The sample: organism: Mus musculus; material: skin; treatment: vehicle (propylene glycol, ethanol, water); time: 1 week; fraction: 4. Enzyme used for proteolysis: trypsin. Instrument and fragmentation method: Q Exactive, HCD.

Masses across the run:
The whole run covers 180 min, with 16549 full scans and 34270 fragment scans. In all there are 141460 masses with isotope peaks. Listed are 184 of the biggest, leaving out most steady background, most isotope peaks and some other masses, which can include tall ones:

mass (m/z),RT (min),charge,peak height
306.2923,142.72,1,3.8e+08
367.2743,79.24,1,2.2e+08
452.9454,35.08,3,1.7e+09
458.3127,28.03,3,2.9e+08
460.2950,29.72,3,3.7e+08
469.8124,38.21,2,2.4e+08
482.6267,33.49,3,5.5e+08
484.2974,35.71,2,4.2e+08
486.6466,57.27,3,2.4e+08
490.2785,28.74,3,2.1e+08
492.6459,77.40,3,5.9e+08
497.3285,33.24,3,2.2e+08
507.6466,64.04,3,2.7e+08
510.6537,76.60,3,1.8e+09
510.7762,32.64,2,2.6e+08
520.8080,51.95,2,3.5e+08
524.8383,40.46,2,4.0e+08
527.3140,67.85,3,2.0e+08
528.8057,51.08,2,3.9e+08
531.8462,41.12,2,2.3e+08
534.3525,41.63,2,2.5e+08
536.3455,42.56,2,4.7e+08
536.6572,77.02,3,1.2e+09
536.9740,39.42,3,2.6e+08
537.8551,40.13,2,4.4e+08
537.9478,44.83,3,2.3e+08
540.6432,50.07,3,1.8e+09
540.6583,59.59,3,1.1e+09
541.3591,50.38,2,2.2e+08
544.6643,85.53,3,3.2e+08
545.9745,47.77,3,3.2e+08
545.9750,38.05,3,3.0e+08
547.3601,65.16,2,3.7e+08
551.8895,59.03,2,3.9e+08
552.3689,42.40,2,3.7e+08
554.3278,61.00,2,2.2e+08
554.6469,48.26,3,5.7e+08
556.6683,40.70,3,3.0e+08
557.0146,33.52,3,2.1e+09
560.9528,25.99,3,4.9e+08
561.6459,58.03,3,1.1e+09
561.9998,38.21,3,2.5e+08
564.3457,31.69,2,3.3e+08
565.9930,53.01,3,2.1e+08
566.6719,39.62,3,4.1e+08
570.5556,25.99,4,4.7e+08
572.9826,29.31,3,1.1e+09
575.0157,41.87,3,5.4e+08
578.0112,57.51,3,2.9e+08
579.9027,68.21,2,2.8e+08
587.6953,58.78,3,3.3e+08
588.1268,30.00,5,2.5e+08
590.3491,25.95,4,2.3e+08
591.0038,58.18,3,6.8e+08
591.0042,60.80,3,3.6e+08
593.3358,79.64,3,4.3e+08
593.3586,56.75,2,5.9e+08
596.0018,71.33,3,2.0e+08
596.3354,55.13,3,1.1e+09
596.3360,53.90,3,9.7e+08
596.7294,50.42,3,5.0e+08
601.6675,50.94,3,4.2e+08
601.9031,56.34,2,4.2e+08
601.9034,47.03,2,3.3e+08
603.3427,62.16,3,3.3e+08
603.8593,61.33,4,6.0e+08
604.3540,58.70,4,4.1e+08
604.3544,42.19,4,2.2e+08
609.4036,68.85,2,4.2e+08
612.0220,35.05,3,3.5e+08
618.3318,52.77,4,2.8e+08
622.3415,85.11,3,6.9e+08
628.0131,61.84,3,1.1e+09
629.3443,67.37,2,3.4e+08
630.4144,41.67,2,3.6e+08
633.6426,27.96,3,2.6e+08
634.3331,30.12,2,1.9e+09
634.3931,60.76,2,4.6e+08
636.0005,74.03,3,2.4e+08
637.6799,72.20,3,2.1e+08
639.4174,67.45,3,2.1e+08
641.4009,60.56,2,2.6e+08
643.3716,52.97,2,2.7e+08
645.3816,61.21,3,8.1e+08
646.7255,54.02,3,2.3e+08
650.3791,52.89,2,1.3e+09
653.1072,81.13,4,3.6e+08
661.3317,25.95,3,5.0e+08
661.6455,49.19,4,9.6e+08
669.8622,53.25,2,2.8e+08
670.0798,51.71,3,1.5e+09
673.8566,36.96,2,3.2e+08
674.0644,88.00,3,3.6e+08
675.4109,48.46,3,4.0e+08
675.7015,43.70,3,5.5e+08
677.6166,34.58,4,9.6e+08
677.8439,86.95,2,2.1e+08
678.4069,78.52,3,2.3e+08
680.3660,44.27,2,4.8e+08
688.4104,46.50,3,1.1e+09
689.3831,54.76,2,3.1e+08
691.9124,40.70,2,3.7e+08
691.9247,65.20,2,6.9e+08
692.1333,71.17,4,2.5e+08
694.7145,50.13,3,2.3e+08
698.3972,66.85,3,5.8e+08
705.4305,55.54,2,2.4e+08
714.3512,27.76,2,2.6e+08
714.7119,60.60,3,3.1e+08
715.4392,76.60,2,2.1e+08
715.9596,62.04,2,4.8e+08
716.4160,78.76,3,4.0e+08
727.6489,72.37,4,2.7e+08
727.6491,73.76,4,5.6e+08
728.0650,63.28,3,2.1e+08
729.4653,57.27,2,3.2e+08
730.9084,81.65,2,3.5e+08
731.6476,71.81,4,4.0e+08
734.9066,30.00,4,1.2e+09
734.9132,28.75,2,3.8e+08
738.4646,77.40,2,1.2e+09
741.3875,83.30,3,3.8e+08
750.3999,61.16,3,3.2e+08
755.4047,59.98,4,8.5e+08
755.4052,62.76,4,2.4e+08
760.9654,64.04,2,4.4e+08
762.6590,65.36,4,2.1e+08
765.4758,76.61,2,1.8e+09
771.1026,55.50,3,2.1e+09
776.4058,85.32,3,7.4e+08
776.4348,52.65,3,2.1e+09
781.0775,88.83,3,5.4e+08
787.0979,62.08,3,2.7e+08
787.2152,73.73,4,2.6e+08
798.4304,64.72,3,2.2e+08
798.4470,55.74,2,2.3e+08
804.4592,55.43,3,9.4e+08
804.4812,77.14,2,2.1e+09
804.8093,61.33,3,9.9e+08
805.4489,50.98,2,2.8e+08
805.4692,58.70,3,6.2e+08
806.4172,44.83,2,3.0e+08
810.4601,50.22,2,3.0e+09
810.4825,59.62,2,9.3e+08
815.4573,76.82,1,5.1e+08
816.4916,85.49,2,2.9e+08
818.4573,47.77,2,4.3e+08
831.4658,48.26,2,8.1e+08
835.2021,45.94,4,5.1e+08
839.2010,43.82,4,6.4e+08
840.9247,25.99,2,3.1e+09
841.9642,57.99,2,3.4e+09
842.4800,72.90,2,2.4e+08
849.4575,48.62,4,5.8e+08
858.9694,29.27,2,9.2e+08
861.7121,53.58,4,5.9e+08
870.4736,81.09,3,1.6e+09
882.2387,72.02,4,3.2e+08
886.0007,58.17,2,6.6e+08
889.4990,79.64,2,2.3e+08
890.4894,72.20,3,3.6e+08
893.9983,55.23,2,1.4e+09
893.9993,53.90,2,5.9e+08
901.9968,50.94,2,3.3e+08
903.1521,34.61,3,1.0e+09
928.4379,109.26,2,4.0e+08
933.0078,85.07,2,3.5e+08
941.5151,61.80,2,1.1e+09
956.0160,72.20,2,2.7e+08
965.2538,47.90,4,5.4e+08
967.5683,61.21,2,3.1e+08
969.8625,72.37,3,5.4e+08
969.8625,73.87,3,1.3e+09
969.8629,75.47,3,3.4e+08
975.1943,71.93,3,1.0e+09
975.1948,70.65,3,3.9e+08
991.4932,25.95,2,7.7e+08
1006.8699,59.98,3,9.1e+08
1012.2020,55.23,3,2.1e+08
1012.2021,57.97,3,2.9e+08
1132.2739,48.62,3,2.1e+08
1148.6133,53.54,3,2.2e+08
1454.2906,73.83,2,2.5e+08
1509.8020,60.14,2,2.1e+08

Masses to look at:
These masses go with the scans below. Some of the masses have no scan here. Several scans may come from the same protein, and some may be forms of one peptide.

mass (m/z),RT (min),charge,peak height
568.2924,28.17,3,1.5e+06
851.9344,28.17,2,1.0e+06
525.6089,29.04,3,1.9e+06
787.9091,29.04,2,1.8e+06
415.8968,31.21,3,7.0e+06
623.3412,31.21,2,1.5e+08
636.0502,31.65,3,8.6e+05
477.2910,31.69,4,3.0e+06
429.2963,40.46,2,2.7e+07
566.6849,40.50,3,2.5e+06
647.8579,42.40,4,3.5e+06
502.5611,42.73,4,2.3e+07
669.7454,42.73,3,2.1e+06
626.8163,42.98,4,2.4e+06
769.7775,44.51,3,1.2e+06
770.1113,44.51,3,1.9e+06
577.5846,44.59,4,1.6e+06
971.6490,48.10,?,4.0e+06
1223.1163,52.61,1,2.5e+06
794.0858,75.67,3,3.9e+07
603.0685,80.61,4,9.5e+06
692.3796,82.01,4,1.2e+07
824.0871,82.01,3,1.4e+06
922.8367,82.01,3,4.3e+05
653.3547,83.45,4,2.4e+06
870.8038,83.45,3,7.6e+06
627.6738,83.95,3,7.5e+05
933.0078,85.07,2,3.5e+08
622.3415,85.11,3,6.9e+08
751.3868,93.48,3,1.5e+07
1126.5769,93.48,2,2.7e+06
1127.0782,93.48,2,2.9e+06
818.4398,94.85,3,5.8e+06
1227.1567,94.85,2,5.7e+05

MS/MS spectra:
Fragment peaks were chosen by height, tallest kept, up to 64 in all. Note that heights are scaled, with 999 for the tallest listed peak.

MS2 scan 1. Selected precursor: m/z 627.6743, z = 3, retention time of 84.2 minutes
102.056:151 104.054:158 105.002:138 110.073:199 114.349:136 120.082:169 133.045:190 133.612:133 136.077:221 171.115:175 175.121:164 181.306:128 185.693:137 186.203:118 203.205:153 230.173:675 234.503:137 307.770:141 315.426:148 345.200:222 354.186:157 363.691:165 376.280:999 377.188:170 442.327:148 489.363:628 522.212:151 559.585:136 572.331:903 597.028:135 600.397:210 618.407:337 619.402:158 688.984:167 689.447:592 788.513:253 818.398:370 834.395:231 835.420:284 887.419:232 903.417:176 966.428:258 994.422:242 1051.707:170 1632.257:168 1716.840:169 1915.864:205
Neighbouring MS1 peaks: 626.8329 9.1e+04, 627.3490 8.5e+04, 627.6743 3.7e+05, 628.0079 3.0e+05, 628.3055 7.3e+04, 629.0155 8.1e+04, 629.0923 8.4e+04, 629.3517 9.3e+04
Ranked matches:
1) [TMT6plex]-DLNM[Oxidation]DC[Carbamidomethyl]VVAEIK[TMT6plex] (very strong)
Matched peaks: 376.280 = y1; 489.363 = y2; 618.407 = y3; 689.447 = y4; 788.513 = y5; 345.200 = b1; 572.331 = b3; 834.395 = b5; 994.422 = b6; 600.397 = y3-H2O; 966.428 = a6; 171.115 = VA internal; 102.056 = Imm-E; 104.054 = Imm-M; 133.045 = Imm-C(cam); 230.173 = tag ion

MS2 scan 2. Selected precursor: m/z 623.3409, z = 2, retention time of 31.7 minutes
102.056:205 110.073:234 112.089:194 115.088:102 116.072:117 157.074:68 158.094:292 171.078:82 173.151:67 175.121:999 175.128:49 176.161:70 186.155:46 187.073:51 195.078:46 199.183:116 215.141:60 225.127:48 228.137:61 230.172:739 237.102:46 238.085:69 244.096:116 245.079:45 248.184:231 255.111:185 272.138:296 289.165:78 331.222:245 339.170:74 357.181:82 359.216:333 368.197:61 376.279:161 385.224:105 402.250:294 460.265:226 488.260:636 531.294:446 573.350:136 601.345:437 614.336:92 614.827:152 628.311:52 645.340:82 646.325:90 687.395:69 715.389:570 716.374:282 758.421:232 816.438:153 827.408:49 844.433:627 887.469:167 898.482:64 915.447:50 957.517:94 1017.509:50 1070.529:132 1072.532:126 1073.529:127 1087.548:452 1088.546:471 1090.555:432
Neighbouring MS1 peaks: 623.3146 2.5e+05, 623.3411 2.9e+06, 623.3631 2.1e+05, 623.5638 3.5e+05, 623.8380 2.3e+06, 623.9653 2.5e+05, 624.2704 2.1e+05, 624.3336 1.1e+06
Ranked matches:
1) [TMT6plex]-EEINELNR (very strong)
Matched peaks: 175.121 = y1; 289.165 = y2; 402.250 = y3; 531.294 = y4; 645.340 = y5; 758.421 = y6; 887.469 = y7; 359.216 = b1; 488.260 = b2; 601.345 = b3; 715.389 = b4; 844.433 = b5; 957.517 = b6; 158.094 = y1-NH3; 272.138 = y2-NH3; 385.224 = y3-NH3; 628.311 = y5-NH3; 827.408 = b5-NH3; 331.222 = a1; 460.265 = a2; 573.350 = a3; 687.395 = a4; 816.438 = a5; 614.336 = prec-H2O^2; 614.827 = prec-NH3^2; 228.137 = IN internal; 244.096 = NE internal; 339.170 = EIN-H2O internal; 357.181 = EIN internal; 102.056 = Imm-E; 112.089 = Imm-R-NH3; 230.172 = tag ion

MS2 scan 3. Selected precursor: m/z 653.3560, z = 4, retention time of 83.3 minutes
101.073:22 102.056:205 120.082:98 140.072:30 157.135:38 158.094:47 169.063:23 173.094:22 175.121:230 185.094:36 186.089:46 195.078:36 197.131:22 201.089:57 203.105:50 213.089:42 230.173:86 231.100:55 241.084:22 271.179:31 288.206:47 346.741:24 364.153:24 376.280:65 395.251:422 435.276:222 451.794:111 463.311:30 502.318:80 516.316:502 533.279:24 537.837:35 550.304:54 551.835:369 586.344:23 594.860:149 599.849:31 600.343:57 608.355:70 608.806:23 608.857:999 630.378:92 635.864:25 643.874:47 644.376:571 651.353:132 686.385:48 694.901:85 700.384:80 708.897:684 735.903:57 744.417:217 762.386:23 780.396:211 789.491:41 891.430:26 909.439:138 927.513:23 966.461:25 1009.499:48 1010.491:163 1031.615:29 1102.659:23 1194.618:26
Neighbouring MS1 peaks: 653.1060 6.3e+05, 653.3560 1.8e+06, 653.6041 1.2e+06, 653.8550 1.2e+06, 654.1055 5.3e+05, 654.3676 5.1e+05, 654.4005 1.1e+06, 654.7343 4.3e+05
Ranked matches:
1) [TMT6plex]-K[TMT6plex]SDLEANAEALTQ[Deamidated]ETDFLR (very strong)
Matched peaks: 175.121 = y1; 288.206 = y2; 435.276 = y3; 550.304 = y4; 651.353 = y5; 780.396 = y6; 909.439 = y7; 1010.491 = y8; 1194.618 = y10; 789.491 = b3; 395.251 = b3^2; 451.794 = b4^2; 1031.615 = b5; 516.316 = b5^2; 1102.659 = b6; 551.835 = b6^2; 608.857 = b7^2; 644.376 = b8^2; 708.897 = b9^2; 744.417 = b10^2; 158.094 = y1-NH3; 271.179 = y2-NH3; 533.279 = y4-NH3; 762.386 = y6-H2O; 891.430 = y7-H2O; 599.849 = b7-H2O^2; 600.343 = b7-NH3^2; 635.864 = b8-NH3^2; 700.384 = b9-NH3^2; 735.903 = b10-NH3^2; 173.094 = EA-CO internal; 186.089 = AN internal; 201.089 = EA internal; 203.105 = TQ[Deamidated]-CO internal; 213.089 = TQ[Deamidated]-H2O internal; 231.100 = TQ[Deamidated] internal; 364.153 = TDF internal; 102.056 = Imm-E; 120.082 = Imm-F; 230.173 = tag ion

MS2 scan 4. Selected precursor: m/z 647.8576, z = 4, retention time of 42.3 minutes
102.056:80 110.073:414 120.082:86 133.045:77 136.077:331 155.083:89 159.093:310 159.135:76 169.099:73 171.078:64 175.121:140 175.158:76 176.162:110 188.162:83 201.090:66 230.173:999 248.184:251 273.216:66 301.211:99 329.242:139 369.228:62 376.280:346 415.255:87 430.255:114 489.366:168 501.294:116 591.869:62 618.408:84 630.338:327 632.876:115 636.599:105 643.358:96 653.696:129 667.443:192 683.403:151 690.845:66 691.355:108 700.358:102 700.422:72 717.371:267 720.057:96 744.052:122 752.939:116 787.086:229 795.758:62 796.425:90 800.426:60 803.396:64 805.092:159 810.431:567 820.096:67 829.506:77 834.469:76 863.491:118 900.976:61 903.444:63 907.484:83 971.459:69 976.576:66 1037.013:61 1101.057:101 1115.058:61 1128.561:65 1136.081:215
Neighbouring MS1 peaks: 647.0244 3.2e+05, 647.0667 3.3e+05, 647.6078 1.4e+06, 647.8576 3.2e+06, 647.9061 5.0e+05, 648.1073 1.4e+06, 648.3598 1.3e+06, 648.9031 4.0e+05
Ranked matches:
1) [TMT6plex]-AEAESWYRTK[TMT6plex]C[Carbamidomethyl]EEIK[TMT6plex] as its M+1 isotope (very strong)
Matched peaks: 376.280 = y1; 489.366 = y2; 618.408 = y3; 907.484 = y5; 632.876 = y6^2; 683.403 = y7^2; 720.057 = y13^3; 301.211 = b1; 430.255 = b2; 501.294 = b3; 630.338 = b4; 717.371 = b5; 903.444 = b6; 700.358 = b13^3; 752.939 = y8-NH3^2; 834.469 = y9-NH3^2; 273.216 = a1; 643.358 = prec-NH3^4; 102.056 = Imm-E; 133.045 = Imm-C(cam); 136.077 = Imm-Y; 159.093 = Imm-W; 230.173 = tag ion

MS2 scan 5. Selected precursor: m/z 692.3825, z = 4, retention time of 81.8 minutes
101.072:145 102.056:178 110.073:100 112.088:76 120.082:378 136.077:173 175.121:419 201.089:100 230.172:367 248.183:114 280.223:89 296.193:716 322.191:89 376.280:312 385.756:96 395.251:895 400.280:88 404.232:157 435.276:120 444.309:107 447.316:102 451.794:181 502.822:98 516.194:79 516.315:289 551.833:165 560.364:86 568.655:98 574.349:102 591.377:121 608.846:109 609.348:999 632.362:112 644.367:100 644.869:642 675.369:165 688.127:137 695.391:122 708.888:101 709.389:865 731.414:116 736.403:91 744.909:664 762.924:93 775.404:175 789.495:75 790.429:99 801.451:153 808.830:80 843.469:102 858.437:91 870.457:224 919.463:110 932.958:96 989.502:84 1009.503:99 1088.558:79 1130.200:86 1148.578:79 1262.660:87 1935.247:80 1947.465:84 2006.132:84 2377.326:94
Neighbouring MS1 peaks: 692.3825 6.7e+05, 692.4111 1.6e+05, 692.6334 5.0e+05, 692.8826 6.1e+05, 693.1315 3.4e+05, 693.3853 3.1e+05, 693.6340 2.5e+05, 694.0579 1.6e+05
Relative to scan 3, this peptide measures about 156.11 Da heavier. The peaks in common include scan 3's b3, b3^2, b4^2, b5^2, b6^2 and y1. Moved by the same mass: scan 3's y2 to 444.309 (y3 here), y3 to 591.377 (y4 here).
Ranked matches:
1) [TMT6plex]-K[TMT6plex]SDLEAN[Deamidated]AEALTQETDFLRR (very strong)
Matched peaks: 175.121 = y1; 444.309 = y3; 591.377 = y4; 296.193 = y4^2; 404.232 = y6^2; 675.369 = y11^2; 775.404 = y13^2; 932.958 = y16^2; 989.502 = y17^2; 789.495 = b3; 395.251 = b3^2; 451.794 = b4^2; 516.315 = b5^2; 551.833 = b6^2; 609.348 = b7^2; 644.869 = b8^2; 709.389 = b9^2; 744.909 = b10^2; 801.451 = b11^2; 1088.558 = b16^2; 574.349 = y4-NH3; 790.429 = y6-NH3; 919.463 = y7-NH3; 1148.578 = y9-NH3; 843.469 = b12-NH3^2; 688.127 = prec-NH3^4; 201.089 = EA internal; 101.072 = Imm-Q; 102.056 = Imm-E; 112.088 = Imm-R-NH3; 120.082 = Imm-F; 230.172 = tag ion

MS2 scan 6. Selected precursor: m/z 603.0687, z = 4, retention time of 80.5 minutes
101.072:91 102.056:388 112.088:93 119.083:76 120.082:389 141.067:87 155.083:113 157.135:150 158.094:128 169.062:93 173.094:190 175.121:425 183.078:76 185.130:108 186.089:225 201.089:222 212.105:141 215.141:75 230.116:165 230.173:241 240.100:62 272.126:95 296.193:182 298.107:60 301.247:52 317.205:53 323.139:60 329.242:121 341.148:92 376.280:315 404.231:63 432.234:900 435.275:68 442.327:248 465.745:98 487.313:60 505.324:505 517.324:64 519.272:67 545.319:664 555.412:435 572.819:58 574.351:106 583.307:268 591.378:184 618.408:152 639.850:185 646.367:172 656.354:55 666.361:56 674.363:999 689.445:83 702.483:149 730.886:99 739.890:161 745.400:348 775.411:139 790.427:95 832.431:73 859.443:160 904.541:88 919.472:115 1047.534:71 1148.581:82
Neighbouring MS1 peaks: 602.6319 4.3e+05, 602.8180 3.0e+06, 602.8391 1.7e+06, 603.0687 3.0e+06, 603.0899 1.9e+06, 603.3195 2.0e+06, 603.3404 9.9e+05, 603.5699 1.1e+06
Ranked matches:
1) [TMT6plex]-SDLEANAEALTQETDFLRR as its M+1 isotope (very strong)
Matched peaks: 175.121 = y1; 591.378 = y4; 296.193 = y4^2; 404.231 = y6^2; 583.307 = y9^2; 639.850 = y10^2; 739.890 = y12^2; 775.411 = y13^2; 832.431 = y14^2; 317.205 = b1; 432.234 = b2; 545.319 = b3; 674.363 = b4; 745.400 = b5; 859.443 = b6; 158.094 = y1-NH3; 574.351 = y4-NH3; 790.427 = y6-NH3; 919.472 = y7-NH3; 1047.534 = y8-NH3; 1148.581 = y9-NH3; 666.361 = y11-H2O^2; 730.886 = y12-H2O^2; 656.354 = b4-H2O; 517.324 = a3; 646.367 = a4; 157.135 = AL-CO internal; 173.094 = EA-CO internal; 183.078 = EA-H2O internal; 185.130 = AL internal; 186.089 = AN internal; 201.089 = EA internal; 212.105 = TQ-H2O internal; 215.141 = LT internal; 230.116 = TQ internal; 272.126 = AEA internal; 101.072 = Imm-Q; 102.056 = Imm-E; 112.088 = Imm-R-NH3; 120.082 = Imm-F; 230.173 = tag ion

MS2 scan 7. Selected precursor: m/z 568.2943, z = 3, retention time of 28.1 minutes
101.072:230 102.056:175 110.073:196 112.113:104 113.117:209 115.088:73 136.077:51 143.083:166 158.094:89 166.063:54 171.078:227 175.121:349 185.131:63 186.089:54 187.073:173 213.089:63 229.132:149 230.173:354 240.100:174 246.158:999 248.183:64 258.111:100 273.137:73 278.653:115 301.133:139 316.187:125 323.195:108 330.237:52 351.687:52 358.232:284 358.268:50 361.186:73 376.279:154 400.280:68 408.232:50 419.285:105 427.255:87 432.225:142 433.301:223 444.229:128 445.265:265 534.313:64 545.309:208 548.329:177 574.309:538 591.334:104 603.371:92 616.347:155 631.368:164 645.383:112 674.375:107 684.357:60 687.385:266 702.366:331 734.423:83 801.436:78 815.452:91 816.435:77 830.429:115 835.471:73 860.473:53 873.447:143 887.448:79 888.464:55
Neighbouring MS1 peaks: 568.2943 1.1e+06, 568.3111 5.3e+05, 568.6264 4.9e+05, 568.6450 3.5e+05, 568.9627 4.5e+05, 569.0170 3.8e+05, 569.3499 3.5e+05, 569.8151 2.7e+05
Ranked matches:
1) [TMT6plex]-QSEQQGEAALADAR (very strong)
Matched peaks: 175.121 = y1; 246.158 = y2; 361.186 = y3; 432.225 = y4; 545.309 = y5; 616.347 = y6; 687.385 = y7; 816.435 = y8; 873.447 = y9; 358.232 = b1; 445.265 = b2; 574.309 = b3; 702.366 = b4; 830.429 = b5; 887.448 = b6; 158.094 = y1-NH3; 229.132 = y2-NH3; 427.255 = b2-H2O; 684.357 = b4-H2O; 330.237 = a1; 674.375 = a4; 115.088 = AA-CO internal; 143.083 = AA internal; 185.131 = AL internal; 186.089 = QG internal; 187.073 = GE internal; 240.100 = EQ-H2O internal; 258.111 = EQ internal; 101.072 = Imm-Q; 102.056 = Imm-E; 230.173 = tag ion

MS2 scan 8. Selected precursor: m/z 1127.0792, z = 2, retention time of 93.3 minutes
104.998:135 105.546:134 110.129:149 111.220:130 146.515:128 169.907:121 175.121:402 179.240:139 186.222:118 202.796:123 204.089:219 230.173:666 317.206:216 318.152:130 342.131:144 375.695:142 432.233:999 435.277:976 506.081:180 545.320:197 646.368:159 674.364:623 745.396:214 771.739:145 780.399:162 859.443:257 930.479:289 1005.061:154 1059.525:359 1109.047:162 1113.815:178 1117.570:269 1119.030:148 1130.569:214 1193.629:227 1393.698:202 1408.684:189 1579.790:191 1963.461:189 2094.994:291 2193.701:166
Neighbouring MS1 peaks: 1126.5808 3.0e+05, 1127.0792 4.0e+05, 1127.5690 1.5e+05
Ranked matches:
1) [TMT6plex]-SDLEANAEALTQETDFLR as its M+1 isotope (very strong)
Matched peaks: 175.121 = y1; 435.277 = y3; 780.399 = y6; 1193.629 = y10; 1393.698 = y12; 317.206 = b1; 432.233 = b2; 545.320 = b3; 674.364 = b4; 745.396 = b5; 859.443 = b6; 930.479 = b7; 1059.525 = b8; 1130.569 = b9; 646.368 = a4; 1117.570 = prec-H2O^2; 230.173 = tag ion

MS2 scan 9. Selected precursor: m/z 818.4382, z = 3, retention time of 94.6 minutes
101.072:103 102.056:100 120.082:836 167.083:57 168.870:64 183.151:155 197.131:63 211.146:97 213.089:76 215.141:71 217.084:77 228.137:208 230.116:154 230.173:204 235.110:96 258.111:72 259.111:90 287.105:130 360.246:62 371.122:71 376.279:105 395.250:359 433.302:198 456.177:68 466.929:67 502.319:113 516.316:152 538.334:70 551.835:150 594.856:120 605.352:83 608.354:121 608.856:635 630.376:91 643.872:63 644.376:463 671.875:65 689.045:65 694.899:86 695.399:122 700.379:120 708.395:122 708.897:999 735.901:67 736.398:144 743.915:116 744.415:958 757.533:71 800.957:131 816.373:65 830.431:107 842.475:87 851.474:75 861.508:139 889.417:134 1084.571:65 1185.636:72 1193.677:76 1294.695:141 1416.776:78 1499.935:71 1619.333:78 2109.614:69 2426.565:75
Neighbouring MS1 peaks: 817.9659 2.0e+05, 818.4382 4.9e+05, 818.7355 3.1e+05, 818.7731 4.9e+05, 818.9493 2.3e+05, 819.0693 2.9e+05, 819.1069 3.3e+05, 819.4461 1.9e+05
Compared with scan 3, this peptide measures about 157.10 Da lighter. Recurring here: that scan's b3^2, b5^2, b6^2, b7^2, b8^2, b9^2 and b10^2.
Ranked matches:
1) [TMT6plex]-K[TMT6plex]SDLEANAEALTQETDFL (very strong)
Matched peaks: 395.250 = b3^2; 516.316 = b5^2; 551.835 = b6^2; 608.856 = b7^2; 644.376 = b8^2; 1416.776 = b9; 708.897 = b9^2; 744.415 = b10^2; 800.957 = b11^2; 851.474 = b12^2; 700.379 = b9-NH3^2; 735.901 = b10-NH3^2; 842.475 = b12-H2O^2; 197.131 = LT-H2O internal; 215.141 = LT internal; 217.084 = TD internal; 230.116 = TQ internal; 258.111 = QE internal; 101.072 = Imm-Q; 102.056 = Imm-E; 120.082 = Imm-F; 230.173 = tag ion

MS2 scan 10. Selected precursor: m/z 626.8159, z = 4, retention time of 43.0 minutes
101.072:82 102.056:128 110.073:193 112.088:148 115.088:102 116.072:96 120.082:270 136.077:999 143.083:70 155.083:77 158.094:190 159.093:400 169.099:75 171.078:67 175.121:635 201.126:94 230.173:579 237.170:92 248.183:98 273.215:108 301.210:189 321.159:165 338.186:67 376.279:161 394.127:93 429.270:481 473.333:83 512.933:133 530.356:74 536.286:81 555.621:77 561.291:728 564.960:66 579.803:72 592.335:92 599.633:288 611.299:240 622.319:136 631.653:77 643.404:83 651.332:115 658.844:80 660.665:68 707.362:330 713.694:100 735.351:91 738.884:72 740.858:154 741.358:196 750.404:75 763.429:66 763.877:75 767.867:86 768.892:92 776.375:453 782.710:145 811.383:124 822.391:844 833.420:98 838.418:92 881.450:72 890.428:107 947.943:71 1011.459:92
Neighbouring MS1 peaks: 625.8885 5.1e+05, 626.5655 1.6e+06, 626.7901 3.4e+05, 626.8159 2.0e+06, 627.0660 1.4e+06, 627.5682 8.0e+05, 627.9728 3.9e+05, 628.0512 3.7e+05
Ranked matches:
1) [TMT6plex]-AQYDDIASRSRAEAESWYR as its M+1 isotope (very strong)
Matched peaks: 175.121 = y1; 338.186 = y2; 611.299 = y4; 811.383 = y6; 1011.459 = y8; 561.291 = y14^3; 599.633 = y15^3; 301.210 = b1; 429.270 = b2; 592.335 = b3; 707.362 = b4; 822.391 = b5; 564.960 = b13^3; 631.653 = b15^3; 660.665 = b16^3; 158.094 = y1-NH3; 321.159 = y2-NH3; 740.858 = y12-NH3^2; 776.375 = y13-NH3^2; 890.428 = y15-NH3^2; 947.943 = y16-NH3^2; 838.418 = b13-NH3^2; 273.215 = a1; 394.127 = YDD internal; 101.072 = Imm-Q; 102.056 = Imm-E; 112.088 = Imm-R-NH3; 136.077 = Imm-Y; 159.093 = Imm-W; 230.173 = tag ion; 741.358 = y12-NH3^2 isotope

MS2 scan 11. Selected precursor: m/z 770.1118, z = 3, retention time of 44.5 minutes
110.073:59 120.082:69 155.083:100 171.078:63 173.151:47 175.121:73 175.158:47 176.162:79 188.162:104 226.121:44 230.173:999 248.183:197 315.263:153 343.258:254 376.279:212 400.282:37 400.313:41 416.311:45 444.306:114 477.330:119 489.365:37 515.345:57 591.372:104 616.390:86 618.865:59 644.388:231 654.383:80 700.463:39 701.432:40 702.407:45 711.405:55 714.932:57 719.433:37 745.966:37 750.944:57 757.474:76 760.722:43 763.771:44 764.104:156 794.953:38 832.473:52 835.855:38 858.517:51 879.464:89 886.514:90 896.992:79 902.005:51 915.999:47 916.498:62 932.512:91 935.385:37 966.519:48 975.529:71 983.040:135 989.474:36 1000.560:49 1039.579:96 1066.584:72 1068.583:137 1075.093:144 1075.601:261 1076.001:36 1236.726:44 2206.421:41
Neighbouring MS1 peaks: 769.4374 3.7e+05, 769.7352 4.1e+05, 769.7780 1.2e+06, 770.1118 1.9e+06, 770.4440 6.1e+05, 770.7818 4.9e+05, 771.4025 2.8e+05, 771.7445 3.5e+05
Ranked matches:
1) [TMT6plex]-LTAEIENAK[TMT6plex]C[Carbamidomethyl]QNTK[TMT6plex] as its M+1 isotope (very strong)
Matched peaks: 376.279 = y1; 477.330 = y2; 591.372 = y3; 719.433 = y4; 879.464 = y5; 1236.726 = y6; 618.865 = y6^2; 654.383 = y7^2; 711.405 = y8^2; 832.473 = y10^2; 896.992 = y11^2; 932.512 = y12^2; 983.040 = y13^2; 343.258 = b1; 444.306 = b2; 515.345 = b3; 644.388 = b4; 757.474 = b5; 886.514 = b6; 1000.560 = b7; 714.932 = b9^2; 794.953 = b10^2; 915.999 = b12^2; 966.519 = b13^2; 702.407 = y4-NH3; 315.263 = a1; 416.311 = a2; 616.390 = a4; 858.517 = a6; 763.771 = prec-H2O^3; 764.104 = prec-NH3^3; 230.173 = tag ion; 916.498 = b12^2 isotope

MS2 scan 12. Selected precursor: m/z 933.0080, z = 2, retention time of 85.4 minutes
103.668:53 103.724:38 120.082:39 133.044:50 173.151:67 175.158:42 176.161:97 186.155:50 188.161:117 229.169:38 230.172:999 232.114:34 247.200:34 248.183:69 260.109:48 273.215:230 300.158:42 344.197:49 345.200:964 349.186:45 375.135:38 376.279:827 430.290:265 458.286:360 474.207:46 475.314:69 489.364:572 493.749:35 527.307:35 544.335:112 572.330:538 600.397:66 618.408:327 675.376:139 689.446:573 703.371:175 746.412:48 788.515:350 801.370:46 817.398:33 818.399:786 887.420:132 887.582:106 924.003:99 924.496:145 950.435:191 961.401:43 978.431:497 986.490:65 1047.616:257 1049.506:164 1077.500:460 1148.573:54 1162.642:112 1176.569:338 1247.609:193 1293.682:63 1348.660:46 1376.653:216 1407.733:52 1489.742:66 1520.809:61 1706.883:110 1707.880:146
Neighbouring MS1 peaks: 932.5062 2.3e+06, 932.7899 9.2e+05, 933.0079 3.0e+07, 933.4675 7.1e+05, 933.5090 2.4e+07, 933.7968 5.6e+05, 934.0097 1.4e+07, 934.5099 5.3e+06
Compared with scan 1, this peptide measures about 16.00 Da lighter. The peaks in common include scan 1's b1, b3, y1, y2, y3, y4 and y5. Moved by the same mass: that scan's b5 to 818.399, b6 to 978.431.
Ranked matches:
1) [TMT6plex]-DLNMDC[Carbamidomethyl]VVAEIK[TMT6plex] (very strong)
Matched peaks: 376.279 = y1; 489.364 = y2; 618.408 = y3; 689.446 = y4; 788.515 = y5; 887.582 = y6; 1047.616 = y7; 1162.642 = y8; 1293.682 = y9; 1407.733 = y10; 1520.809 = y11; 345.200 = b1; 458.286 = b2; 572.330 = b3; 703.371 = b4; 818.399 = b5; 978.431 = b6; 1077.500 = b7; 1176.569 = b8; 1247.609 = b9; 1376.653 = b10; 1489.742 = b11; 600.397 = y3-H2O; 801.370 = b5-NH3; 961.401 = b6-NH3; 430.290 = a2; 544.335 = a3; 675.376 = a4; 950.435 = a6; 1049.506 = a7; 1148.573 = a8; 1348.660 = a10; 924.003 = prec-H2O^2; 924.496 = prec-NH3^2; 232.114 = C[Carbamidomethyl]V-CO internal; 260.109 = C[Carbamidomethyl]V internal; 300.158 = VAE internal; 375.135 = DC[Carbamidomethyl]V internal; 474.207 = LNMD internal; 133.044 = Imm-C(cam); 230.172 = tag ion

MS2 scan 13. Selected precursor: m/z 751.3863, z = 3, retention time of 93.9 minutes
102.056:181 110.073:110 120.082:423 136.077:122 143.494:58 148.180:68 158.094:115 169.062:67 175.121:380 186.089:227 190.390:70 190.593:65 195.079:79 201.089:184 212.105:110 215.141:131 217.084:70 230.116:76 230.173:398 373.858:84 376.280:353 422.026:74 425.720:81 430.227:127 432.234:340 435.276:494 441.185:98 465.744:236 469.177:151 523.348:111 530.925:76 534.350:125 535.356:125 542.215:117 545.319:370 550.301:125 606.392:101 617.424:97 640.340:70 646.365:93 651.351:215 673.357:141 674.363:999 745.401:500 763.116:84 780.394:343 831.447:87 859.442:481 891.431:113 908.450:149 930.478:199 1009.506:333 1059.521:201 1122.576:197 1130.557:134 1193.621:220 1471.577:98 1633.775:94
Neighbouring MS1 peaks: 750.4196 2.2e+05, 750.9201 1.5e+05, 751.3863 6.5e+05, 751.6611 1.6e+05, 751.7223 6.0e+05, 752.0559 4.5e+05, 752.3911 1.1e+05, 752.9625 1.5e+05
Compared with scan 3, this peptide measures about 358.26 Da lighter. The peaks in common include scan 3's y1, y3, y4, y5 and y6.
Ranked matches:
1) [TMT6plex]-SDLEANAEALTQETDFLR (very strong)
Matched peaks: 175.121 = y1; 435.276 = y3; 550.301 = y4; 651.351 = y5; 780.394 = y6; 908.450 = y7; 1009.506 = y8; 1122.576 = y9; 1193.621 = y10; 432.234 = b2; 545.319 = b3; 674.363 = b4; 745.401 = b5; 859.442 = b6; 930.478 = b7; 1059.521 = b8; 1130.557 = b9; 158.094 = y1-NH3; 891.431 = y7-NH3; 646.365 = a4; 831.447 = a6; 186.089 = AN internal; 201.089 = EA internal; 212.105 = TQ-H2O internal; 215.141 = LT internal; 217.084 = TD internal; 230.116 = TQ internal; 102.056 = Imm-E; 120.082 = Imm-F; 230.173 = tag ion

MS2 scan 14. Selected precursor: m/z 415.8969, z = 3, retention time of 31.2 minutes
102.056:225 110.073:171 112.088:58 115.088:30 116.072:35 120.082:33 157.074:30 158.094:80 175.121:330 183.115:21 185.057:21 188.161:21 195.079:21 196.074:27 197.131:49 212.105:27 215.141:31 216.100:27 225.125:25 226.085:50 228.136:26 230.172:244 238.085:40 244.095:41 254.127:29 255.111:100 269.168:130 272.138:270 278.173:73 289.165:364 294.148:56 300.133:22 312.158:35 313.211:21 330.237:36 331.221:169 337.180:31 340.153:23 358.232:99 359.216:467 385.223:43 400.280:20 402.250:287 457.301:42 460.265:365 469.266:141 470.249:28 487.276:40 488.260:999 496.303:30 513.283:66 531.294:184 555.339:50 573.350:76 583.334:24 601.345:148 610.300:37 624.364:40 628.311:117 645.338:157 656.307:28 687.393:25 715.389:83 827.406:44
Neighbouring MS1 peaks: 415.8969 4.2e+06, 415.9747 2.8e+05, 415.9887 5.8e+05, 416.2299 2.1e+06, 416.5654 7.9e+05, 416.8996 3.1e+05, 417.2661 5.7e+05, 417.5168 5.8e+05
Same neutral mass as scan 2, at another charge. The peaks in common include that scan's b2, b3, b4, y1, y2, y3, y4 and y5.
Ranked matches:
1) [TMT6plex]-EEINELNR (very strong)
Matched peaks: 175.121 = y1; 289.165 = y2; 402.250 = y3; 531.294 = y4; 645.338 = y5; 359.216 = b1; 488.260 = b2; 601.345 = b3; 715.389 = b4; 158.094 = y1-NH3; 272.138 = y2-NH3; 385.223 = y3-NH3; 513.283 = y4-H2O; 628.311 = y5-NH3; 470.249 = b2-H2O; 583.334 = b3-H2O; 827.406 = b5-NH3; 331.221 = a1; 460.265 = a2; 573.350 = a3; 687.393 = a4; 216.100 = NE-CO internal; 226.085 = NE-H2O internal; 228.136 = IN internal; 244.095 = NE internal; 102.056 = Imm-E; 112.088 = Imm-R-NH3; 230.172 = tag ion

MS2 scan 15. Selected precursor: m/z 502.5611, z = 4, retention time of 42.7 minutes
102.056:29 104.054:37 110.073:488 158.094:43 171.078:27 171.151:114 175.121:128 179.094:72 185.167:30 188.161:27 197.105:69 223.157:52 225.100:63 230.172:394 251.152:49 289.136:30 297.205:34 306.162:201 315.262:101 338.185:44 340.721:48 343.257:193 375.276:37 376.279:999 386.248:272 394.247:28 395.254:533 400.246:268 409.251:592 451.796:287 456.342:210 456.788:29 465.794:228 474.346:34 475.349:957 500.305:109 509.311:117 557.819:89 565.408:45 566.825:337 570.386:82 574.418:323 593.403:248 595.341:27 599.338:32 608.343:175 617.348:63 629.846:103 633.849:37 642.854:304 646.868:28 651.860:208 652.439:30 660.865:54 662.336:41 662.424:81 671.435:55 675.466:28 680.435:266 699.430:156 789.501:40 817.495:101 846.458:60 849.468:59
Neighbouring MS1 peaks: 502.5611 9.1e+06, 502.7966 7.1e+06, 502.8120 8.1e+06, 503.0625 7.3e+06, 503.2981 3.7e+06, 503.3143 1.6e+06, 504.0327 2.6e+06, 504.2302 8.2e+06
Ranked matches:
1) [TMT6plex]-ILHSHISDTSIVVK[TMT6plex] (very strong)
Matched peaks: 376.279 = y1; 475.349 = y2; 574.418 = y3; 343.257 = b1; 456.342 = b2; 593.403 = b3; 297.205 = b3^2; 680.435 = b4; 340.721 = b4^2; 817.495 = b5; 409.251 = b5^2; 465.794 = b6^2; 509.311 = b7^2; 566.825 = b8^2; 617.348 = b9^2; 660.865 = b10^2; 662.424 = b4-H2O; 400.246 = b5-H2O^2; 456.788 = b6-H2O^2; 500.305 = b7-H2O^2; 557.819 = b8-H2O^2; 608.343 = b9-H2O^2; 651.860 = b10-H2O^2; 315.262 = a1; 565.408 = a3; 652.439 = a4; 789.501 = a5; 197.105 = HS-CO internal; 223.157 = LH-CO internal; 225.100 = HS internal; 251.152 = LH internal; 338.185 = LHS internal; 110.073 = Imm-H; 230.172 = tag ion

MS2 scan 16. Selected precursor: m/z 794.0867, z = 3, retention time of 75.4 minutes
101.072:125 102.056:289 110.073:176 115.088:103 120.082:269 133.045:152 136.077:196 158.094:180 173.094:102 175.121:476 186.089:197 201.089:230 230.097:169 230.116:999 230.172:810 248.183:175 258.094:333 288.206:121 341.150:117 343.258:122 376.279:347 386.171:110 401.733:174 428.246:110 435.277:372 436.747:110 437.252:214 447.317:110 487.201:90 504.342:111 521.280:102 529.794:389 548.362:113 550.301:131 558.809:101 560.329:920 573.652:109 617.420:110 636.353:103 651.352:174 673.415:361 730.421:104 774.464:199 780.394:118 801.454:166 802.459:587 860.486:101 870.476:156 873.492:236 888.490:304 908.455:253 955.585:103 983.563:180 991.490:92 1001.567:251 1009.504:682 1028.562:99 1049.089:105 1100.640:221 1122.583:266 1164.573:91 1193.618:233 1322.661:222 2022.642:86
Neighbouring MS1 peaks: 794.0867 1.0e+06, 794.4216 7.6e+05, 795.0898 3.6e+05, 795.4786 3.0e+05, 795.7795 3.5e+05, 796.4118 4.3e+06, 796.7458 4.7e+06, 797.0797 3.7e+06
Against scan 13, this peptide measures about 128.10 Da heavier. The peaks in common include scan 13's y3, y4, y5, y6, y7, y8, y9 and y10. Moved by the same mass: that scan's b2 to 560.329 (b3 here), b3 to 673.415 (b4 here), b4 to 802.459 (b5 here), b5 to 873.492 (b6 here).
Ranked matches:
1) K[TMT6plex]SDLEANAEALTQETDFLR (weak)
2) [TMT6plex]-KSDLEANAEALTQETDFLR (weak)
Same sequence; the site is what is uncertain.
Matched peaks under the best match: 175.121 = y1; 288.206 = y2; 435.277 = y3; 550.301 = y4; 651.352 = y5; 780.394 = y6; 908.455 = y7; 1009.504 = y8; 1122.583 = y9; 1193.618 = y10; 1322.661 = y11; 560.329 = b3; 673.415 = b4; 802.459 = b5; 401.733 = b5^2; 873.492 = b6; 437.252 = b6^2; 529.794 = b8^2; 158.094 = y1-NH3; 991.490 = y8-H2O; 428.246 = b6-H2O^2; 521.280 = b8-NH3^2; 774.464 = a5; 173.094 = EA-CO internal; 186.089 = AN internal; 201.089 = EA internal; 230.116 = TQ internal; 386.171 = EANA internal; 101.072 = Imm-Q; 102.056 = Imm-E; 120.082 = Imm-F; 230.172 = tag ion

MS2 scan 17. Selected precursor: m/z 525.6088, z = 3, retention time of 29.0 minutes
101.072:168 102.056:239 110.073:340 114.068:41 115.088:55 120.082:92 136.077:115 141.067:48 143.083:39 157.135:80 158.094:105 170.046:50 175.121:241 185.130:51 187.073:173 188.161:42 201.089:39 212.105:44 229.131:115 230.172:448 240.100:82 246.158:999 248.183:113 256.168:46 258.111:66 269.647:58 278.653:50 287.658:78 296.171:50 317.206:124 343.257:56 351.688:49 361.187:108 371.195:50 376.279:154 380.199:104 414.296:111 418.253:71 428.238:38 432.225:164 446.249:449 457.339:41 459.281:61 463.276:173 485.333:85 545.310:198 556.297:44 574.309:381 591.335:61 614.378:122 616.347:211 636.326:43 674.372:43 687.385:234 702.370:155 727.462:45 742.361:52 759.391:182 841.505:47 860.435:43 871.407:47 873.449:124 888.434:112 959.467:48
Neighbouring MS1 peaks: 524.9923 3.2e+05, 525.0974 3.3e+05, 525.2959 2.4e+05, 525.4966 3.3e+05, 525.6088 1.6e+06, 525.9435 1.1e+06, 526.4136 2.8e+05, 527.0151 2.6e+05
Against scan 7, this peptide measures about 128.06 Da lighter. Recurring here: that scan's y1, y2, y3, y4, y5, y6, y7 and y9. Shifted by that mass: that scan's b2 to 317.206 (b1 here), b3 to 446.249 (b2 here), b4 to 574.309 (b3 here), b5 to 702.370 (b4 here), b6 to 759.391 (b5 here).
Ranked matches:
1) [TMT6plex]-SEQQGEAALADAR (very strong)
Matched peaks: 175.121 = y1; 246.158 = y2; 361.187 = y3; 432.225 = y4; 545.310 = y5; 616.347 = y6; 687.385 = y7; 873.449 = y9; 317.206 = b1; 446.249 = b2; 574.309 = b3; 702.370 = b4; 759.391 = b5; 888.434 = b6; 959.467 = b7; 158.094 = y1-NH3; 229.131 = y2-NH3; 428.238 = b2-H2O; 556.297 = b3-H2O; 742.361 = b5-NH3; 871.407 = b6-NH3; 418.253 = a2; 674.372 = a4; 860.435 = a6; 115.088 = AA-CO internal; 143.083 = AA internal; 157.135 = AL-CO internal; 185.130 = AL internal; 187.073 = GE internal; 201.089 = EA internal; 240.100 = EQ-H2O internal; 256.168 = AAL internal; 258.111 = EQ internal; 371.195 = ALAD internal; 101.072 = Imm-Q; 102.056 = Imm-E; 230.172 = tag ion

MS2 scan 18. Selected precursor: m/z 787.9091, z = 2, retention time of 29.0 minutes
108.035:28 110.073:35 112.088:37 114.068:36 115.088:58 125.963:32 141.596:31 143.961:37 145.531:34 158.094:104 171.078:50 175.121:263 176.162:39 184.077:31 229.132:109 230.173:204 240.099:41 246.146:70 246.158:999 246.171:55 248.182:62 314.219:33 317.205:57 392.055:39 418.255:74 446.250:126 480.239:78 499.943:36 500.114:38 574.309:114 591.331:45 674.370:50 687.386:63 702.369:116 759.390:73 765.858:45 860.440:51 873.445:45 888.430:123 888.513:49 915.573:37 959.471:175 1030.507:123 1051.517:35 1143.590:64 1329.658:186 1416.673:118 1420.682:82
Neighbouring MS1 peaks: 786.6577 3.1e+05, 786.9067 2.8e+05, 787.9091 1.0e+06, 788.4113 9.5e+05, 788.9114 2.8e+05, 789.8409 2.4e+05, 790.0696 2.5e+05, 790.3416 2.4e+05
Same neutral mass as scan 17, at another charge and at about the same time. The peaks in common include that scan's b4, b5, b6, b7, y1, y2, y7 and y9.
Ranked matches:
1) [TMT6plex]-SEQQGEAALADAR (very strong)
Matched peaks: 175.121 = y1; 246.158 = y2; 687.386 = y7; 873.445 = y9; 317.205 = b1; 446.250 = b2; 574.309 = b3; 702.369 = b4; 759.390 = b5; 888.430 = b6; 959.471 = b7; 1030.507 = b8; 1143.590 = b9; 1329.658 = b11; 158.094 = y1-NH3; 229.132 = y2-NH3; 418.255 = a2; 674.370 = a4; 860.440 = a6; 112.088 = Imm-R-NH3; 230.173 = tag ion

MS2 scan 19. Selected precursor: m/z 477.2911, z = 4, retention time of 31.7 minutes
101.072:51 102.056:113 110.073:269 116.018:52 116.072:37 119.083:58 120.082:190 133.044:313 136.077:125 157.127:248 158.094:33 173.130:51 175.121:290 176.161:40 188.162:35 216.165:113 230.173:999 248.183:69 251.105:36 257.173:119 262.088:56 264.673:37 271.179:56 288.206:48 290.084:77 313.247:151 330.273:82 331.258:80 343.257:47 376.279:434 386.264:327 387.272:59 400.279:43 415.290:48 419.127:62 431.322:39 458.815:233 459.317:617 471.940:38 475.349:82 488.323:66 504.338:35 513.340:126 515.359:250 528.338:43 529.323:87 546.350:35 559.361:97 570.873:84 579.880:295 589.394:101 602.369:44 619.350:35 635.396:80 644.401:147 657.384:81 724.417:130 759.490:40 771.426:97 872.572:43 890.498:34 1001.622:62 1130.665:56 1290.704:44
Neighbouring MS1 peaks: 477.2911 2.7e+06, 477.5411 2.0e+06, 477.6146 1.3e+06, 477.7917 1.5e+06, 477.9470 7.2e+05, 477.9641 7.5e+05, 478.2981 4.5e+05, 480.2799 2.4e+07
Ranked matches:
1) TK[TMT6plex]C[Carbamidomethyl]EEIK[TMT6plex]ATVIR (very strong)
Matched peaks: 175.121 = y1; 288.206 = y2; 387.272 = y3; 488.323 = y4; 559.361 = y5; 458.815 = y6^2; 515.359 = y7^2; 579.880 = y8^2; 644.401 = y9^2; 724.417 = y10^2; 602.369 = y11^3; 459.317 = b2; 619.350 = b3; 158.094 = y1-NH3; 271.179 = y2-NH3; 570.873 = y8-H2O^2; 635.396 = y9-H2O^2; 431.322 = a2; 419.127 = C[Carbamidomethyl]EE internal; 102.056 = Imm-E; 133.044 = Imm-C(cam); 230.173 = tag ion

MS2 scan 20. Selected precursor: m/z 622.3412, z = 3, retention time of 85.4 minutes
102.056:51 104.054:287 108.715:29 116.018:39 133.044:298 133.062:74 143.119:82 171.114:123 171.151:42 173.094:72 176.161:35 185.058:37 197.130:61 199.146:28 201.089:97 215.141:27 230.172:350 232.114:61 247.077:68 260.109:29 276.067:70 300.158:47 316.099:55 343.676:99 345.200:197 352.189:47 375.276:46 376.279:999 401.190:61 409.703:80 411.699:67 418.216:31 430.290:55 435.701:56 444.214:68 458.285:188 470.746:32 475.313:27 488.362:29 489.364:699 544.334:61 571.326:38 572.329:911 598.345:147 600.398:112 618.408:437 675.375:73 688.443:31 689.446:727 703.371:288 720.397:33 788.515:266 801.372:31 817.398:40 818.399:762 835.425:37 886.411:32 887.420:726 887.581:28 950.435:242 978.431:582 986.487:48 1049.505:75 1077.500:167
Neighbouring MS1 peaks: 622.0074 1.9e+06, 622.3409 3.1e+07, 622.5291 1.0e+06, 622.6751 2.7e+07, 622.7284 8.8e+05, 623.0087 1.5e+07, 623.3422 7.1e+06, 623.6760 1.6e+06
Same neutral mass as scan 12, at another charge and at about the same time. Shared peaks include scan 12's b6, b7, y1, y2, y3, y4, y5 and y6.
Ranked matches:
1) [TMT6plex]-DLNMDC[Carbamidomethyl]VVAEIK[TMT6plex] (very strong)
Matched peaks: 376.279 = y1; 489.364 = y2; 618.408 = y3; 689.446 = y4; 788.515 = y5; 887.581 = y6; 345.200 = b1; 458.285 = b2; 572.329 = b3; 703.371 = b4; 818.399 = b5; 978.431 = b6; 1077.500 = b7; 600.398 = y3-H2O; 801.372 = b5-NH3; 430.290 = a2; 544.334 = a3; 675.375 = a4; 950.435 = a6; 1049.505 = a7; 143.119 = VA-CO internal; 171.114 = VA internal; 171.151 = VV-CO internal; 173.094 = AE-CO internal; 199.146 = VV internal; 201.089 = AE internal; 232.114 = C[Carbamidomethyl]V-CO internal; 247.077 = MD internal; 260.109 = C[Carbamidomethyl]V internal; 276.067 = DC[Carbamidomethyl] internal; 300.158 = VAE internal; 102.056 = Imm-E; 104.054 = Imm-M; 133.044 = Imm-C(cam); 230.172 = tag ion

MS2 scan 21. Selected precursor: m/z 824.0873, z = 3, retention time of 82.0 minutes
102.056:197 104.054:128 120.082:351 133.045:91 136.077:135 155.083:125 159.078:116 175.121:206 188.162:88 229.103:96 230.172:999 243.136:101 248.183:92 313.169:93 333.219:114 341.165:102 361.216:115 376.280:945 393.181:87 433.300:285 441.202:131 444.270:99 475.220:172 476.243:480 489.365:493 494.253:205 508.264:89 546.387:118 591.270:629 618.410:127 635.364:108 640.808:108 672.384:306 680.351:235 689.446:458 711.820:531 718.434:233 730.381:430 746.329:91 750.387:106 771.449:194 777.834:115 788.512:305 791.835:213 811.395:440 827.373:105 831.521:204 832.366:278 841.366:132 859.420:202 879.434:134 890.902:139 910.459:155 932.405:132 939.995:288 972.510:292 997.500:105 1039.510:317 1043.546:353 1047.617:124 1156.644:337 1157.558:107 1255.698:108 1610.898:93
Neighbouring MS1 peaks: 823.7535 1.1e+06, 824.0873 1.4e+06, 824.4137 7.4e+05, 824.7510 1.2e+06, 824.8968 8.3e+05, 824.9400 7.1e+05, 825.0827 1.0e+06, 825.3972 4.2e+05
Ranked matches:
1) [TMT6plex]-MDN[Deamidated]SRDLNMDC[Carbamidomethyl]VVAEIK[TMT6plex] as its M+1 isotope (strong)
Matched peaks: 376.280 = y1; 489.365 = y2; 618.410 = y3; 689.446 = y4; 788.512 = y5; 1047.617 = y7; 939.995 = y14^2; 997.500 = y15^2; 361.216 = b1; 476.243 = b2; 591.270 = b3; 475.220 = b6^2; 711.820 = b10^2; 791.835 = b11^2; 841.366 = b12^2; 890.902 = b13^2; 932.405 = b6-NH3; 832.366 = b12-H2O^2; 333.219 = a1; 243.136 = EI internal; 102.056 = Imm-E; 104.054 = Imm-M; 133.045 = Imm-C(cam); 230.172 = tag ion

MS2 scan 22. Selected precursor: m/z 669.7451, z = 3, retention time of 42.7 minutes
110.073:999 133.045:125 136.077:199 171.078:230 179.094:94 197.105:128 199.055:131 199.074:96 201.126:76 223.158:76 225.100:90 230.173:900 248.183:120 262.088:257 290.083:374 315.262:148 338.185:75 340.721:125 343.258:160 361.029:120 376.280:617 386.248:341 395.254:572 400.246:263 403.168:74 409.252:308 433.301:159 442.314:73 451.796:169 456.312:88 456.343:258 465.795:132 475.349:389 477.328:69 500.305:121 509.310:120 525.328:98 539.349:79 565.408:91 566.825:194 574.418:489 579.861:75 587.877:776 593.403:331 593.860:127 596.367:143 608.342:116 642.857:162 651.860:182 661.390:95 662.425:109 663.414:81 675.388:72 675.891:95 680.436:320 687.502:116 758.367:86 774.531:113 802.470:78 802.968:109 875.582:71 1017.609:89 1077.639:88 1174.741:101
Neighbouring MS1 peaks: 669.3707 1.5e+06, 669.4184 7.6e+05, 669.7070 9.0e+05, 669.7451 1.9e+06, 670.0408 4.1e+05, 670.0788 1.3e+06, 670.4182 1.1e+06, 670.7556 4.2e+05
Same neutral mass as scan 15, in a different charge state and at about the same time. The peaks in common include scan 15's b4^2, b5^2, b6^2, b7^2, b8^2, y1, y2 and y3.
Ranked matches:
1) [TMT6plex]-ILHSHISDTSIVVK[TMT6plex] (very strong)
Matched peaks: 376.280 = y1; 475.349 = y2; 574.418 = y3; 687.502 = y4; 774.531 = y5; 875.582 = y6; 1077.639 = y8; 343.258 = b1; 456.343 = b2; 593.403 = b3; 680.436 = b4; 340.721 = b4^2; 409.252 = b5^2; 465.795 = b6^2; 1017.609 = b7; 509.310 = b7^2; 566.825 = b8^2; 662.425 = b4-H2O; 400.246 = b5-H2O^2; 500.305 = b7-H2O^2; 608.342 = b9-H2O^2; 651.860 = b10-H2O^2; 315.262 = a1; 565.408 = a3; 197.105 = HS-CO internal; 201.126 = IS internal; 225.100 = HS internal; 338.185 = LHS internal; 110.073 = Imm-H; 230.173 = tag ion

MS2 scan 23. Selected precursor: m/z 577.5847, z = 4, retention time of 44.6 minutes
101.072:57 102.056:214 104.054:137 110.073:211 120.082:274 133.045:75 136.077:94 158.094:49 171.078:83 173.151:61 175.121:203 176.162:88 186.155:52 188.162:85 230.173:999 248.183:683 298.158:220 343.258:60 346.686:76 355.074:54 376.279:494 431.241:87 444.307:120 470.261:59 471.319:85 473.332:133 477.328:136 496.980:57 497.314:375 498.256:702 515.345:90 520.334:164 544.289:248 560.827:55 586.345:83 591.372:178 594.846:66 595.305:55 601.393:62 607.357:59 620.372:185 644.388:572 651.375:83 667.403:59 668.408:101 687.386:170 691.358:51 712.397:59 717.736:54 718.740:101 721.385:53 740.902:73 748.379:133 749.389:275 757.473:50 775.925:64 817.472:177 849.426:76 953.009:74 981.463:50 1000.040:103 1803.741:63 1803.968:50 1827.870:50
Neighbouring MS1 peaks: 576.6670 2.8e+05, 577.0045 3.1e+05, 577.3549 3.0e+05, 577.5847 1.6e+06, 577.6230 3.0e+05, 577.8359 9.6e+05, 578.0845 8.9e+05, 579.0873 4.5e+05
Ranked matches:
1) [TMT6plex]-LTAEIENAK[TMT6plex]C[Carbamidomethyl]QNTK[TMT6plex] (very strong)
Matched peaks: 376.279 = y1; 477.328 = y2; 591.372 = y3; 775.925 = y9^2; 343.258 = b1; 444.307 = b2; 515.345 = b3; 644.388 = b4; 757.473 = b5; 101.072 = Imm-Q; 102.056 = Imm-E; 133.045 = Imm-C(cam); 230.173 = tag ion

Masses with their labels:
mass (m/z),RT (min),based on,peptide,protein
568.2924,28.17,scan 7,[TMT6plex]-QSEQQGEAALADAR,Krt86 (or a close relative)
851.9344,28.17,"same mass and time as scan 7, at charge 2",[TMT6plex]-QSEQQGEAALADAR,Krt86 (or a close relative)
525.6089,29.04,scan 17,[TMT6plex]-SEQQGEAALADAR,Krt86 (or a close relative)
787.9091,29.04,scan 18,[TMT6plex]-SEQQGEAALADAR,Krt86 (or a close relative)
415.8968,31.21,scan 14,[TMT6plex]-EEINELNR,Krt86 (or a close relative)
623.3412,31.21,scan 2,[TMT6plex]-EEINELNR,Krt86 (or a close relative)
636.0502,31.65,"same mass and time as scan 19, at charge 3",TK[TMT6plex]C[Carbamidomethyl]EEIK[TMT6plex]ATVIR,Krt86 (or a close relative)
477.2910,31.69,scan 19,TK[TMT6plex]C[Carbamidomethyl]EEIK[TMT6plex]ATVIR,Krt86 (or a close relative)
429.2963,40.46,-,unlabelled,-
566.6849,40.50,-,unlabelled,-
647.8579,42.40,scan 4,[TMT6plex]-AEAESWYRTK[TMT6plex]C[Carbamidomethyl]EEIK[TMT6plex] as its M+1 isotope,Krt86 (or a close relative)
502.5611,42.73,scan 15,[TMT6plex]-ILHSHISDTSIVVK[TMT6plex],Krt86 (or a close relative)
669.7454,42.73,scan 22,[TMT6plex]-ILHSHISDTSIVVK[TMT6plex],Krt86 (or a close relative)
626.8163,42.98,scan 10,[TMT6plex]-AQYDDIASRSRAEAESWYR as its M+1 isotope,Krt86 (or a close relative)
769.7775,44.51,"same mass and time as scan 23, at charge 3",[TMT6plex]-LTAEIENAK[TMT6plex]C[Carbamidomethyl]QNTK[TMT6plex],Krt86 (or a close relative)
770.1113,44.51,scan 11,[TMT6plex]-LTAEIENAK[TMT6plex]C[Carbamidomethyl]QNTK[TMT6plex] as its M+1 isotope,Krt86 (or a close relative)
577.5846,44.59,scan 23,[TMT6plex]-LTAEIENAK[TMT6plex]C[Carbamidomethyl]QNTK[TMT6plex],Krt86 (or a close relative)
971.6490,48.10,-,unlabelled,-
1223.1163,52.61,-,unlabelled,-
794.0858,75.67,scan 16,K[TMT6plex]SDLEANAEALTQETDFLR (site uncertain),Krt86 (or a close relative)
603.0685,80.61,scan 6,[TMT6plex]-SDLEANAEALTQETDFLRR as its M+1 isotope,Krt86 (or a close relative)
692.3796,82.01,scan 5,[TMT6plex]-K[TMT6plex]SDLEAN[Deamidated]AEALTQETDFLRR,Krt86 (or a close relative)
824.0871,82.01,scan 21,[TMT6plex]-MDN[Deamidated]SRDLNMDC[Carbamidomethyl]VVAEIK[TMT6plex] as its M+1 isotope,Krt86 (or a close relative)
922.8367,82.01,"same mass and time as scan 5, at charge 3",[TMT6plex]-K[TMT6plex]SDLEAN[Deamidated]AEALTQETDFLRR,Krt86 (or a close relative)
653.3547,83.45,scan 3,[TMT6plex]-K[TMT6plex]SDLEANAEALTQ[Deamidated]ETDFLR,Krt86 (or a close relative)
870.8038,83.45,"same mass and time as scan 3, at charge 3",[TMT6plex]-K[TMT6plex]SDLEANAEALTQ[Deamidated]ETDFLR,Krt86 (or a close relative)
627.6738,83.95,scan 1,[TMT6plex]-DLNM[Oxidation]DC[Carbamidomethyl]VVAEIK[TMT6plex],Krt86 (or a close relative)
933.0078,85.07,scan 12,[TMT6plex]-DLNMDC[Carbamidomethyl]VVAEIK[TMT6plex],Krt86 (or a close relative)
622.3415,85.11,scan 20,[TMT6plex]-DLNMDC[Carbamidomethyl]VVAEIK[TMT6plex],Krt86 (or a close relative)
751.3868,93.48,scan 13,[TMT6plex]-SDLEANAEALTQETDFLR,Krt86 (or a close relative)
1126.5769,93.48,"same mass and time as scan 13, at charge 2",[TMT6plex]-SDLEANAEALTQETDFLR,Krt86 (or a close relative)
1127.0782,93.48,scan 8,[TMT6plex]-SDLEANAEALTQETDFLR as its M+1 isotope,Krt86 (or a close relative)
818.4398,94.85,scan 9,[TMT6plex]-K[TMT6plex]SDLEANAEALTQETDFL,Krt86 (or a close relative)
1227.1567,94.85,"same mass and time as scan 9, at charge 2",[TMT6plex]-K[TMT6plex]SDLEANAEALTQETDFL,Krt86 (or a close relative)

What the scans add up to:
- Scans 1, 2, 3, 4, 5, 6, 7, 8, 9, 10, 11, 12, 13, 14, 15, 16, 17, 18, 19, 20, 21, 22 and 23: 15 peptides of Keratin, type II cuticular Hb6 (Krt86, P97861, Mus musculus). These scans cover residues 222-241, 249-310, 320-327, 332-345 and 352-365 of its 486 residues. Each could also come from a close relative.